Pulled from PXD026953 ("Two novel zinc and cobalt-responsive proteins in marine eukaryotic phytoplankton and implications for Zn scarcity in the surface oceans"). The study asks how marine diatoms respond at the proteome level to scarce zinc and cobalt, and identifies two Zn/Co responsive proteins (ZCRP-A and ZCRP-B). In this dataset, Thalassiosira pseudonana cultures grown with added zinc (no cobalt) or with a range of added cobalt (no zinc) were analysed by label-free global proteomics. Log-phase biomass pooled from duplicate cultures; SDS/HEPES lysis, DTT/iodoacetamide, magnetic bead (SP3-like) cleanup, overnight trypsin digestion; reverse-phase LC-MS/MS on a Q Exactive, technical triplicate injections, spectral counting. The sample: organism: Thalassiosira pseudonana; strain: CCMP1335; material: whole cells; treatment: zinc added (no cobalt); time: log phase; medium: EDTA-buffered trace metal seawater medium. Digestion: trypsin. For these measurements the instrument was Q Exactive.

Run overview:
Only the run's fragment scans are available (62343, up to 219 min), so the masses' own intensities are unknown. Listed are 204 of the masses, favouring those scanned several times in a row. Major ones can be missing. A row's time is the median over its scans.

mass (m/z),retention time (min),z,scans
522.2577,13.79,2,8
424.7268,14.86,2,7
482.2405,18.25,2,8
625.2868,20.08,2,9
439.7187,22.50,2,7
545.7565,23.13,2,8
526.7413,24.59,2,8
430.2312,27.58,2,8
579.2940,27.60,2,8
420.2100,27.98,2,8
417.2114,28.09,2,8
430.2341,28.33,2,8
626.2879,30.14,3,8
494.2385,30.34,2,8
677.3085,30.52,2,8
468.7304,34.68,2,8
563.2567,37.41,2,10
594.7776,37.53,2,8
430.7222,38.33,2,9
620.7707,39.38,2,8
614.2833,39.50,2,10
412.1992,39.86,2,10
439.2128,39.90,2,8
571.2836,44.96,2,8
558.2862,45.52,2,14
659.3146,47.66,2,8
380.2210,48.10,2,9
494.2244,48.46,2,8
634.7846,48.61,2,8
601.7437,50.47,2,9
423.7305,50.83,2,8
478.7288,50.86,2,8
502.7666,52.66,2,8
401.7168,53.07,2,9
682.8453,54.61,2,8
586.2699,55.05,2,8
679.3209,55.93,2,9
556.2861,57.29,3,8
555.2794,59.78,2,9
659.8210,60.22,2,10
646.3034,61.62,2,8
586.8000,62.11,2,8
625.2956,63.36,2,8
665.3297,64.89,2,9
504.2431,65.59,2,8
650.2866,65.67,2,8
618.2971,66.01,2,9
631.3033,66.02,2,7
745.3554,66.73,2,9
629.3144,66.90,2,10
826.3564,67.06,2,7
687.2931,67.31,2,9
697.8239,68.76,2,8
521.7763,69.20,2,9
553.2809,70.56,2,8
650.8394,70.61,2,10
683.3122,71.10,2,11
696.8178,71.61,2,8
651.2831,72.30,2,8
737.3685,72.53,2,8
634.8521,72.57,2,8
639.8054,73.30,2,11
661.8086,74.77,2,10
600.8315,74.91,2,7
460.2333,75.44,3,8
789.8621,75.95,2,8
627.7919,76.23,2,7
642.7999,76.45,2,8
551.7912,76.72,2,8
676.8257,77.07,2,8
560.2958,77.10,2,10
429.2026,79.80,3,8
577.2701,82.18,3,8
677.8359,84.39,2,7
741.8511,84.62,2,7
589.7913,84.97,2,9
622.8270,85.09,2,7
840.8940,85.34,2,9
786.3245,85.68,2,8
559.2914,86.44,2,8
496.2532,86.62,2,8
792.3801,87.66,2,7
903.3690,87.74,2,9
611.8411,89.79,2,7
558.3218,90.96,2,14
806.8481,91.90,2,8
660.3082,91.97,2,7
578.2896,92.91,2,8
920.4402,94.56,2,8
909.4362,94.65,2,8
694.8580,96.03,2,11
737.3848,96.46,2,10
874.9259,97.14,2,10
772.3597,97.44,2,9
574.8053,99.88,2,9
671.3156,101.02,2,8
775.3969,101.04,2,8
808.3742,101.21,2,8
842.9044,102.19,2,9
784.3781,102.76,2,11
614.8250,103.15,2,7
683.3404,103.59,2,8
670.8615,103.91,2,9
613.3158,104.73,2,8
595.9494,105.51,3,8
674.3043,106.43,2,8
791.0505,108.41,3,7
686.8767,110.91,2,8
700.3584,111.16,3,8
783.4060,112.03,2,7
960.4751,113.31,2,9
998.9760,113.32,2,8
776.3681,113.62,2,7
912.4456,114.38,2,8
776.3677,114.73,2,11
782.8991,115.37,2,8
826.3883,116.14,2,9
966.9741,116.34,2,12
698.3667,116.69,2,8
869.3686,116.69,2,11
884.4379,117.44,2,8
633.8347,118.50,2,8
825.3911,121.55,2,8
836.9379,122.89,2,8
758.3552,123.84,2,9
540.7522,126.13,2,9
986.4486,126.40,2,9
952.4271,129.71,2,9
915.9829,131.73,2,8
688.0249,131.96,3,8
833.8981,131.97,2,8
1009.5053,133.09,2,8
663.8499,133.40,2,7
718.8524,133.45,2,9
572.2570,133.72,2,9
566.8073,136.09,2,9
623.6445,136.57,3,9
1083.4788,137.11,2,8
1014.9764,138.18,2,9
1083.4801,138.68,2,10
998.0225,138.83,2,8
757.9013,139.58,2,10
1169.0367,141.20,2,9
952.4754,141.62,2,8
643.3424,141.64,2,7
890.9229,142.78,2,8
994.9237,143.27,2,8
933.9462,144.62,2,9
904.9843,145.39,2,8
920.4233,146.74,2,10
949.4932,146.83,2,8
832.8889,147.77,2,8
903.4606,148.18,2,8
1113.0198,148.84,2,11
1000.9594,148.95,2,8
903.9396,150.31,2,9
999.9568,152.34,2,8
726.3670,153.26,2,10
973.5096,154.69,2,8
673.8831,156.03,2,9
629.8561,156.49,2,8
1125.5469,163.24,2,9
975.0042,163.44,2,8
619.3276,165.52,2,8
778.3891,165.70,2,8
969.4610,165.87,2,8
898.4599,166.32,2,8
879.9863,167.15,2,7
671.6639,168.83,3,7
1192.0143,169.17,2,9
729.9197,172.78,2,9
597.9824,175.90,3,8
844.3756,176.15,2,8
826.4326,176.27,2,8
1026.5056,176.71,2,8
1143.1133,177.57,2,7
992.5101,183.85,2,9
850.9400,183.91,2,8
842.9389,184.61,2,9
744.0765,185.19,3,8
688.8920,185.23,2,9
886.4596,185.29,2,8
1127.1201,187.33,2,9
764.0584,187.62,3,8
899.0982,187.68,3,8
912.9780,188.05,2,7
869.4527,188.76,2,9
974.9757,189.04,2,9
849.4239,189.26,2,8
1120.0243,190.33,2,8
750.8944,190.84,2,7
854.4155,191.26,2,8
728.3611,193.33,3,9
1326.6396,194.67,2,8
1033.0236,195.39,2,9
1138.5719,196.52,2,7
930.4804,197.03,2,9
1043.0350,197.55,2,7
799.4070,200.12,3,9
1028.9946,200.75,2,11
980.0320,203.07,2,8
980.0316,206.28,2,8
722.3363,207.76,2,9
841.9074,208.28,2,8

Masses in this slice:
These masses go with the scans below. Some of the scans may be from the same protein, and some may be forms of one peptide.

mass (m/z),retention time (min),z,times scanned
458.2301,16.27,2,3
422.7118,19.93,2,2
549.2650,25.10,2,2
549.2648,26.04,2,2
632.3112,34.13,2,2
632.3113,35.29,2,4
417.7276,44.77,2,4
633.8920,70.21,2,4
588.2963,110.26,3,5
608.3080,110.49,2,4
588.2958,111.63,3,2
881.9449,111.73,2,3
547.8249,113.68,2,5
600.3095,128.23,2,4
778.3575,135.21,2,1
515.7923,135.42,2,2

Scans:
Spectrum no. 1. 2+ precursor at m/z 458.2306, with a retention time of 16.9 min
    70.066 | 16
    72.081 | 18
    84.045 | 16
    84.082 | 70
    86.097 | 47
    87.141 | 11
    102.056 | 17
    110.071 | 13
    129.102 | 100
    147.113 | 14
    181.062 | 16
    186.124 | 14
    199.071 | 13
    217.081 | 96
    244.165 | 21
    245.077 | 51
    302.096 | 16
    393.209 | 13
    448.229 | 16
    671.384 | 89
Matched peaks: 147.113 y1 | 244.165 y2 | 671.384 y6 | 245.077 b2 | 302.096 b3 | 129.102 y1-H2O | 217.081 a2 | 70.066 immonium P | 72.081 immonium V | 84.045 immonium E-H2O | 84.082 immonium K-NH3 | 102.056 immonium E
Best hit: DEGVDRPK
Conf.: 95%
Competing matches: none close
Protein: Cathepsin propeptide inhibitor domain-containing protein (THAPSDRAFT_4439, B8BZA2, Thalassiosira pseudonana)

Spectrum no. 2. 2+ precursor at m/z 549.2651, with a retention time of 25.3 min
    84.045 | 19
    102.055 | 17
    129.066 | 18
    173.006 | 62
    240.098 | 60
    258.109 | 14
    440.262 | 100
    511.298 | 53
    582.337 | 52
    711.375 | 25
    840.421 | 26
Matched peaks: 440.262 y4 | 511.298 y5 | 582.337 y6 | 711.375 y7 | 840.421 y8 | 258.109 b2 | 240.098 b2-H2O | 102.055 a1 | 84.045 immonium E-H2O
Best hit: EQEEAAPPAR
Conf.: 99%
Competing matches: none close
Protein: S1 motif domain-containing protein (THAPSDRAFT_21235, B8BU42, Thalassiosira pseudonana)

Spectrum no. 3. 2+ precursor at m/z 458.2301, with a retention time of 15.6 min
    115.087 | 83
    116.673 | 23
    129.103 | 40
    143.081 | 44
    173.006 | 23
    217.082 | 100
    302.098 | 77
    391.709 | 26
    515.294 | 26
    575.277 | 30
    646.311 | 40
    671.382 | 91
Matched peaks: 515.294 y4 | 671.382 y6 | 302.098 b3 | 129.103 y1-H2O | 391.709 y7-H2O++ | 217.082 a2
Best hit: DEGVDRPK
Conf.: 90%
Competing matches: none close
Protein: Cathepsin propeptide inhibitor domain-containing protein (THAPSDRAFT_4439, B8BZA2, Thalassiosira pseudonana)

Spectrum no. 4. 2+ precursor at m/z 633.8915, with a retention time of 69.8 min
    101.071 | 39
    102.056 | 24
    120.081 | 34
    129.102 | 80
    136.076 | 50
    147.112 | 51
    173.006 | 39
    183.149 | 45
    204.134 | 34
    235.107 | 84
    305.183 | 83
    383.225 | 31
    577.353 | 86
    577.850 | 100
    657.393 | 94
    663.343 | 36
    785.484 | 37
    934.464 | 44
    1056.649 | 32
Matched peaks: 147.112 y1 | 204.134 y2 | 305.183 y3 | 657.393 y7 | 785.484 y8 | 1056.649 y11 | 577.353 y12++ | 383.225 b4 | 129.102 y1-H2O | 183.149 a2 | 577.850 y12++ M+1
Best hit: LPATVKPGVVTGK
Conf.: 99%
Competing matches: none close
Protein: fructose-bisphosphate aldolase (THAPSDRAFT_270396, B8C0L7, Thalassiosira pseudonana)

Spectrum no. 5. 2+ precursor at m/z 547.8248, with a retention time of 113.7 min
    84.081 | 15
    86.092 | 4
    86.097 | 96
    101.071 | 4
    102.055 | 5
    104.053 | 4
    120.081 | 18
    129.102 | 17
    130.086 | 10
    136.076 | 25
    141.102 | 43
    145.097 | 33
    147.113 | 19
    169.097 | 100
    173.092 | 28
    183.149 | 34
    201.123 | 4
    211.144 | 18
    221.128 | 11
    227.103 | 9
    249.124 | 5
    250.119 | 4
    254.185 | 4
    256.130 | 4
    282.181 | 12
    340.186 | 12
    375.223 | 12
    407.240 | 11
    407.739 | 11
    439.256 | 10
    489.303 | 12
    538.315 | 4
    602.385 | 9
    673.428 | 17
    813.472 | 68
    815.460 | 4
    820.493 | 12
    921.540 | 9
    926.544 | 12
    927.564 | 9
Matched peaks: 147.113 y1 | 375.223 y3 | 813.472 y7 | 407.240 y7++ | 169.097 b2 | 282.181 b3 | 129.102 y1-H2O | 130.086 y1-NH3 | 141.102 a2 | 254.185 a3 | 183.149 int. PL-CO | 211.144 int. PL | 227.103 int. PE | 340.186 int. LPE | 439.256 int. PELV | 84.081 immonium K-NH3 | 86.097 immonium L/I | 102.055 immonium E | 407.739 y7++ M+1
Best hit: APLPELVVEK
Conf.: 60%
Competing matches: none close
Protein: Cathepsin propeptide inhibitor domain-containing protein (THAPSDRAFT_4439, B8BZA2, Thalassiosira pseudonana), if the peptide is right

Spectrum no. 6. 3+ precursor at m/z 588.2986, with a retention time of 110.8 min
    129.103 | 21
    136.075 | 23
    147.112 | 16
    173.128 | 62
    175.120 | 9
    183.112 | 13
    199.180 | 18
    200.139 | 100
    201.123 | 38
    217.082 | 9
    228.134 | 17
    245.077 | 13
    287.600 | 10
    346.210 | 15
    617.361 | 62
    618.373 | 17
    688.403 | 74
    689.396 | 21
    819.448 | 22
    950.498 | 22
Matched peaks: 147.112 y1 | 346.210 y4 | 617.361 y7 | 688.403 y8 | 201.123 b2 | 129.103 y1-H2O | 200.139 y2-H2O | 183.112 b2-H2O | 173.128 a2
Best hit: SLSNEADSASIAGTIAGAK
Conf.: 90%
Competing matches: none close
Protein: fructose-bisphosphate aldolase (THAPSDRAFT_270396, B8C0L7, Thalassiosira pseudonana)

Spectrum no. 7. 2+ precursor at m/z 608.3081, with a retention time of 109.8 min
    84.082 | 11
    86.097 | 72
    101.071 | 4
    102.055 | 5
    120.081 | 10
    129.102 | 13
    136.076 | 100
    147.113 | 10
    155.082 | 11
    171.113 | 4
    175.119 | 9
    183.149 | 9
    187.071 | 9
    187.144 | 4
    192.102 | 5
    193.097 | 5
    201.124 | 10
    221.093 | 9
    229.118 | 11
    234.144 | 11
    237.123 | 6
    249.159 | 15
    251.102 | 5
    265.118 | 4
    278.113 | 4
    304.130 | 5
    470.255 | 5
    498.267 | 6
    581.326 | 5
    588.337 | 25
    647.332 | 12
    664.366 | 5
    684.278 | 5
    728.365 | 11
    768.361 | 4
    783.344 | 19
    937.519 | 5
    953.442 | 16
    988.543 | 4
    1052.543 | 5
Matched peaks: 147.113 y1 | 234.144 y2 | 581.326 y5 | 728.365 y6 | 498.267 y9++ | 1052.543 y10 | 221.093 b2 | 278.113 b3 | 129.102 y1-H2O | 664.366 y6-CH4SO | 988.543 y10-CH4SO | 193.097 a2 | 155.082 int. GP | 201.124 int. VT | 84.082 immonium K-NH3 | 86.097 immonium L/I | 120.081 immonium F | 136.076 immonium Y
Best hit: YGGPIM[Oxidation]VTFSK
Conf.: 99%
Competing matches: none close
Protein: fructose-bisphosphate aldolase (THAPSDRAFT_270396, B8C0L7, Thalassiosira pseudonana)

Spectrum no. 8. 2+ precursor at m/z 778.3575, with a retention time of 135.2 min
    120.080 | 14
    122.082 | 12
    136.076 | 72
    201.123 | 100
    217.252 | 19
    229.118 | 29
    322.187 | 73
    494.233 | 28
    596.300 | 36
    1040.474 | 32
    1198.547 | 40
Matched peaks: 322.187 y2 | 494.233 y4 | 1040.474 y9 | 1198.547 y11 | 229.118 b2 | 201.123 a2 | 120.080 immonium F
Best hit: DIEGTGNEFVGDFR
Conf.: 90%
Competing matches: none close
Protein: Fucoxanthin chlorophyll a/c protein 4 (Lhcf4, B8CFG5, Thalassiosira pseudonana)

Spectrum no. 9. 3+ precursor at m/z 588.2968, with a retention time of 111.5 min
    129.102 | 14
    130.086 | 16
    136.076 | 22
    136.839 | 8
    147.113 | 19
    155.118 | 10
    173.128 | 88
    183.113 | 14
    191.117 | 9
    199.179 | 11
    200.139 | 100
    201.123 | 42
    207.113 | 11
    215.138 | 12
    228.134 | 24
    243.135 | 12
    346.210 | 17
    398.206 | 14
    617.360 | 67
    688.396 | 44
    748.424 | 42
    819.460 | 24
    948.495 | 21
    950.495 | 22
The same precursor as scan 6. The peaks in common include scan 6's b2, y1, y4, y7 and y8.
Matched peaks: 147.113 y1 | 346.210 y4 | 617.360 y7 | 688.396 y8 | 201.123 b2 | 129.102 y1-H2O | 130.086 y1-NH3 | 200.139 y2-H2O | 183.113 b2-H2O | 173.128 a2 | 215.138 int. TI
Best hit: SLSNEADSASIAGTIAGAK
Conf.: 90%
Competing matches: none close
Protein: fructose-bisphosphate aldolase (THAPSDRAFT_270396, B8C0L7, Thalassiosira pseudonana)

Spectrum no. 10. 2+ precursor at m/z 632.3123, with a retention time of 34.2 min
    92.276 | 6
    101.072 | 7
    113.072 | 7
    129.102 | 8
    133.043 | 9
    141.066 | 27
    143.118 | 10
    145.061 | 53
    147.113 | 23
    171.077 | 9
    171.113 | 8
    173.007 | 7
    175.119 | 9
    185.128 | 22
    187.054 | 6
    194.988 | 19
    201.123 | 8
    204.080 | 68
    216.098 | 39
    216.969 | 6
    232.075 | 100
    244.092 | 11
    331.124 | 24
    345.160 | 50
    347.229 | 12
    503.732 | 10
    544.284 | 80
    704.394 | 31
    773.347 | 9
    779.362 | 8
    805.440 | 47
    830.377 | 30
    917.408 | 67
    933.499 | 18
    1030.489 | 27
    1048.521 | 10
Matched peaks: 147.113 y1 | 347.229 y3 | 704.394 y7 | 805.440 y8 | 933.499 y9 | 1048.521 y10 | 145.061 b2 | 216.098 b3 | 331.124 b4 | 129.102 y1-H2O | 244.092 int. GAD | 101.072 immonium Q
Best hit: SGADQTSQAASIK
Conf.: 99%
Competing matches: none close
Protein: S1 motif domain-containing protein (THAPSDRAFT_21235, B8BU42, Thalassiosira pseudonana)
Likely co-fragmented peptide: C[Carbamidomethyl]AISGNDPNTGR (2+, m/z 631.28): 175.119 y1 | 232.075 b2 | 345.160 b3 | 544.284 y5 | 830.377 y8 | 917.408 y9 | 1030.489 y10

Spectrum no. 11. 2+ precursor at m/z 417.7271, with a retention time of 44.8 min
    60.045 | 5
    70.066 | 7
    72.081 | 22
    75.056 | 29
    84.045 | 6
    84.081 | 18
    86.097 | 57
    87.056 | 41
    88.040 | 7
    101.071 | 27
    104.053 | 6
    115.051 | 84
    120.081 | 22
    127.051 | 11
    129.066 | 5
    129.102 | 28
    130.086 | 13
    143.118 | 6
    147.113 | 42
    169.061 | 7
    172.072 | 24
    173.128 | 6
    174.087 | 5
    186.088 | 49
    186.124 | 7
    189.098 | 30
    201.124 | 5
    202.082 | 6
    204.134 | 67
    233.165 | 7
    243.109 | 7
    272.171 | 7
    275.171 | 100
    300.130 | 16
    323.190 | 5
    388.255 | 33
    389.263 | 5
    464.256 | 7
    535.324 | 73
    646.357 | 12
Matched peaks: 147.113 y1 | 204.134 y2 | 275.171 y3 | 388.255 y4 | 535.324 y5 | 115.051 b2 | 172.072 b3 | 300.130 b4 | 129.102 y1-H2O | 130.086 y1-NH3 | 186.124 y2-H2O | 646.357 y6-NH3 | 87.056 a2 | 129.066 int. AG | 186.088 int. GQ | 243.109 int. GGQ | 84.045 immonium Q-NH3 | 84.081 immonium K-NH3 | 86.097 immonium L/I | 101.071 immonium Q | 120.081 immonium F
Best hit: GGGQFIAGK
Conf.: 99%
Competing matches: none close
Protein: fructose-bisphosphate aldolase (THAPSDRAFT_270396, B8C0L7, Thalassiosira pseudonana)

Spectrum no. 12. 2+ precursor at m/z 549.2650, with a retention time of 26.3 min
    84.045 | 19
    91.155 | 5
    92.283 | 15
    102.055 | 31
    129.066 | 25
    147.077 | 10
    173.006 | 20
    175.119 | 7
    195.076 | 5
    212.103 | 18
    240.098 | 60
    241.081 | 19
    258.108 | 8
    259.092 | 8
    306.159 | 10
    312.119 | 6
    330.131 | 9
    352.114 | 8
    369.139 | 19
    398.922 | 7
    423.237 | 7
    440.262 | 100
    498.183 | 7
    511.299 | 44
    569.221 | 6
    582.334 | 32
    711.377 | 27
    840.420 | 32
The same precursor as scan 2. The peaks in common include that scan's b2, y4, y5, y6, y7 and y8.
Matched peaks: 175.119 y1 | 440.262 y4 | 511.299 y5 | 582.334 y6 | 711.377 y7 | 840.420 y8 | 258.108 b2 | 423.237 y4-NH3 | 240.098 b2-H2O | 241.081 b2-NH3 | 369.139 b3-H2O | 498.183 b4-H2O | 569.221 b5-H2O | 102.055 a1 | 259.092 int. EE | 312.119 int. EEA-H2O | 330.131 int. EEA | 84.045 immonium E-H2O
Best hit: EQEEAAPPAR
Conf.: 99%
Competing matches: none close
Protein: S1 motif domain-containing protein (THAPSDRAFT_21235, B8BU42, Thalassiosira pseudonana)

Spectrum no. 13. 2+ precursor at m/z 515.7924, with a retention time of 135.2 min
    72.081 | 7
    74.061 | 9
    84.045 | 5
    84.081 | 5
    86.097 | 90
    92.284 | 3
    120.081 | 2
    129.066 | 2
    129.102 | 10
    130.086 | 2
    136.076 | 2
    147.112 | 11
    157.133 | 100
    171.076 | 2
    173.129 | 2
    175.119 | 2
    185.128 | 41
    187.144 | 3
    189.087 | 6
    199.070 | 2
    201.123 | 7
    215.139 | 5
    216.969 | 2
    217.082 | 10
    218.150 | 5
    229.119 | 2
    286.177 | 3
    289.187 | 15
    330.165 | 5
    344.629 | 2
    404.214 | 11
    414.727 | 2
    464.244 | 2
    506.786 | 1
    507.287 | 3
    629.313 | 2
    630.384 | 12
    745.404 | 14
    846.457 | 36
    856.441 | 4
Matched peaks: 147.112 y1 | 218.150 y2 | 289.187 y3 | 404.214 y4 | 630.384 y6 | 745.404 y7 | 846.457 y8 | 185.128 b2 | 286.177 b3 | 129.102 y1-H2O | 130.086 y1-NH3 | 201.123 y2-NH3 | 414.727 y8-H2O++ | 157.133 a2 | 506.786 prec-H2O++ | 187.144 int. LT-CO | 189.087 int. TD-CO | 199.070 int. TD-H2O | 215.139 int. LT | 217.082 int. TD | 229.119 int. DL | 330.165 int. LTD | 74.061 immonium T | 84.081 immonium K-NH3 | 86.097 immonium L/I
Best hit: ALTDLLDAAK
Conf.: 99%
Competing matches: none close
Protein: fructose-bisphosphate aldolase (THAPSDRAFT_270396, B8C0L7, Thalassiosira pseudonana)

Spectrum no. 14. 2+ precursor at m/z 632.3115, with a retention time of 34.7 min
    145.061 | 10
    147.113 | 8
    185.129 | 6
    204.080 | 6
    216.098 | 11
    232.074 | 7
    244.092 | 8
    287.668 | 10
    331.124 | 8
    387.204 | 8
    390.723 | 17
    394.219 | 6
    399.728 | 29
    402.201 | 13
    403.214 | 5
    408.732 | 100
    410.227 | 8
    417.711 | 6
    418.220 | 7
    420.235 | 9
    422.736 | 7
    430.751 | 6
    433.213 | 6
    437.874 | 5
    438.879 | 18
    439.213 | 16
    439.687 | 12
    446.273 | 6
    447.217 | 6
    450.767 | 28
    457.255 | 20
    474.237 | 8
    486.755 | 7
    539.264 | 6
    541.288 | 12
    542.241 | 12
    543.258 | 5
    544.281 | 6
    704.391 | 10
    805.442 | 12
The same precursor as scan 10. Shared peaks include scan 10's b2, b3, b4, y1, y7 and y8.
Matched peaks: 147.113 y1 | 704.391 y7 | 805.442 y8 | 145.061 b2 | 216.098 b3 | 331.124 b4 | 394.219 y8-H2O++
Best hit: SGADQTSQAASIK
Conf.: 90%
Competing matches: none close
Protein: S1 motif domain-containing protein (THAPSDRAFT_21235, B8BU42, Thalassiosira pseudonana)

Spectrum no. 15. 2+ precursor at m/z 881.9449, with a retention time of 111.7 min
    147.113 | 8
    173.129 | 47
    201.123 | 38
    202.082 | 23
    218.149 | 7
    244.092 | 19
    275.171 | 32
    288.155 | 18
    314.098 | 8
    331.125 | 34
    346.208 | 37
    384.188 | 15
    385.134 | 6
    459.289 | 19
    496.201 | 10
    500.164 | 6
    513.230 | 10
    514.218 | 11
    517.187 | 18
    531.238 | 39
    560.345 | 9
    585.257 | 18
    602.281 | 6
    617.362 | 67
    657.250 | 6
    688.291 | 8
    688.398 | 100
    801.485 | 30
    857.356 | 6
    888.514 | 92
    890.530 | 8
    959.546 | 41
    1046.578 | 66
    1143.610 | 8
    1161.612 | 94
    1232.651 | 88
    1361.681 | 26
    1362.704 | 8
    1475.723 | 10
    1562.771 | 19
The same neutral mass as scan 6, at another charge. Recurring here: that scan's b2, y1, y4, y7 and y8.
Matched peaks: 147.113 y1 | 218.149 y2 | 275.171 y3 | 346.208 y4 | 459.289 y5 | 560.345 y6 | 617.362 y7 | 688.398 y8 | 801.485 y9 | 888.514 y10 | 959.546 y11 | 1046.578 y12 | 1161.612 y13 | 1232.651 y14 | 1361.681 y15 | 1475.723 y16 | 1562.771 y17 | 201.123 b2 | 288.155 b3 | 531.238 b5 | 602.281 b6 | 1143.610 y13-H2O | 384.188 b4-H2O | 513.230 b5-H2O | 514.218 b5-NH3 | 585.257 b6-NH3 | 857.356 b9-H2O | 173.129 a2 | 202.082 int. SN | 244.092 int. NE | 331.125 int. SNE
Best hit: SLSNEADSASIAGTIAGAK
Conf.: 99%
Competing matches: none close
Protein: fructose-bisphosphate aldolase (THAPSDRAFT_270396, B8C0L7, Thalassiosira pseudonana)

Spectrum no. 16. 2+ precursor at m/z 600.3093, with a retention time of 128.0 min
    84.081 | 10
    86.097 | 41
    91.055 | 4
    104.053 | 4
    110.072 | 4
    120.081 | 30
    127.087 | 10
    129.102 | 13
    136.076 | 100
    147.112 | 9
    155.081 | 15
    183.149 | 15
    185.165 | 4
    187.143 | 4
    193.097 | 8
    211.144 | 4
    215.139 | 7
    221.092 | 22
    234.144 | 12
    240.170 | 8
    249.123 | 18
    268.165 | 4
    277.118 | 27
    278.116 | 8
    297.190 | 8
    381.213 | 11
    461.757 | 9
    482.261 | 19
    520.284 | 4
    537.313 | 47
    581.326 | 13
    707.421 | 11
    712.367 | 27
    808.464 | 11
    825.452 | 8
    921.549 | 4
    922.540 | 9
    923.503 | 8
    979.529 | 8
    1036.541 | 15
Compared with scan 7, the neutral mass is about 16.00 Da lighter. The peaks in common include scan 7's b2, b3, y1, y2 and y5. Moved by the same mass: that scan's y6 to 712.367, y10 to 1036.541.
Matched peaks: 147.112 y1 | 234.144 y2 | 381.213 y3 | 482.261 y4 | 581.326 y5 | 712.367 y6 | 825.452 y7 | 461.757 y8++ | 979.529 y9 | 1036.541 y10 | 221.092 b2 | 278.116 b3 | 129.102 y1-H2O | 193.097 a2 | 127.087 int. GP-CO | 155.081 int. GP | 183.149 int. PI-CO | 211.144 int. PI | 249.123 int. TF | 268.165 int. GPI | 84.081 immonium K-NH3 | 86.097 immonium L/I | 104.053 immonium M | 120.081 immonium F | 136.076 immonium Y
Best hit: YGGPIMVTFSK
Conf.: 99%
Competing matches: none close
Protein: fructose-bisphosphate aldolase (THAPSDRAFT_270396, B8C0L7, Thalassiosira pseudonana)

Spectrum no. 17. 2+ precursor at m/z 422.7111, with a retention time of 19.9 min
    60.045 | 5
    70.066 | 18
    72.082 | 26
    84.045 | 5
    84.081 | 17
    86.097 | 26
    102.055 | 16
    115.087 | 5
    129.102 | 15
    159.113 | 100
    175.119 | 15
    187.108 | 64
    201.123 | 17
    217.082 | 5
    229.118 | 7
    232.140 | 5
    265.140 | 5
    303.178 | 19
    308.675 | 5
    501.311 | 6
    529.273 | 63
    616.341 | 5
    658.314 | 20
Matched peaks: 175.119 y1 | 232.140 y2 | 303.178 y3 | 529.273 y5 | 265.140 y5++ | 658.314 y6 | 187.108 b2 | 60.045 a1 | 159.113 a2 | 201.123 int. VE-CO | 229.118 int. VE | 70.066 immonium P | 72.082 immonium V | 84.045 immonium E-H2O | 102.055 immonium E
Best hit: SVEPEAGR
Conf.: 99%
Competing matches: none close
Protein: S1 motif domain-containing protein (THAPSDRAFT_21235, B8BU42, Thalassiosira pseudonana)

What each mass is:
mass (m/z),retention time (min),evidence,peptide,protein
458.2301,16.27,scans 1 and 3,DEGVDRPK,Cathepsin propeptide inhibitor domain-containing protein (B8BZA2)
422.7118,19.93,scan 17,SVEPEAGR,S1 motif domain-containing protein (B8BU42)
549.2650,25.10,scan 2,EQEEAAPPAR,S1 motif domain-containing protein (B8BU42)
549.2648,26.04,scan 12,EQEEAAPPAR,S1 motif domain-containing protein (B8BU42)
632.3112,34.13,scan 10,SGADQTSQAASIK,S1 motif domain-containing protein (B8BU42)
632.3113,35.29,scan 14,SGADQTSQAASIK,S1 motif domain-containing protein (B8BU42)
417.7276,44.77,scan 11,GGGQFIAGK,fructose-bisphosphate aldolase (B8C0L7)
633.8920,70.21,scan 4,LPATVKPGVVTGK,fructose-bisphosphate aldolase (B8C0L7)
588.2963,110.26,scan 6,SLSNEADSASIAGTIAGAK,fructose-bisphosphate aldolase (B8C0L7)
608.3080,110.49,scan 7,YGGPIM[Oxidation]VTFSK,fructose-bisphosphate aldolase (B8C0L7)
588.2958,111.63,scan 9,SLSNEADSASIAGTIAGAK,fructose-bisphosphate aldolase (B8C0L7)
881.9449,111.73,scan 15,SLSNEADSASIAGTIAGAK,fructose-bisphosphate aldolase (B8C0L7)
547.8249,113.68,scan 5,APLPELVVEK (uncertain),"Cathepsin propeptide inhibitor domain-containing protein (B8BZA2), if the peptide is right"
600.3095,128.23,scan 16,YGGPIMVTFSK,fructose-bisphosphate aldolase (B8C0L7)
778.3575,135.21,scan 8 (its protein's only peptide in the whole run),DIEGTGNEFVGDFR,Lhcf4 (rests on one peptide)
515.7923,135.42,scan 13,ALTDLLDAAK,fructose-bisphosphate aldolase (B8C0L7)

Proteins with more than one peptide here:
- Scans 2, 10, 12, 14 and 17: 3 peptides of S1 motif domain-containing protein (THAPSDRAFT_21235, B8BU42, Thalassiosira pseudonana). These scans cover residues 234-246, 321-328 and 337-346 of its 398 residues.
- Scans 4, 6, 7, 9, 11, 13, 15 and 16: 5 peptides of fructose-bisphosphate aldolase (THAPSDRAFT_270396, B8C0L7, Thalassiosira pseudonana). These scans cover residues 43-65 and 92-130 of its 400 residues.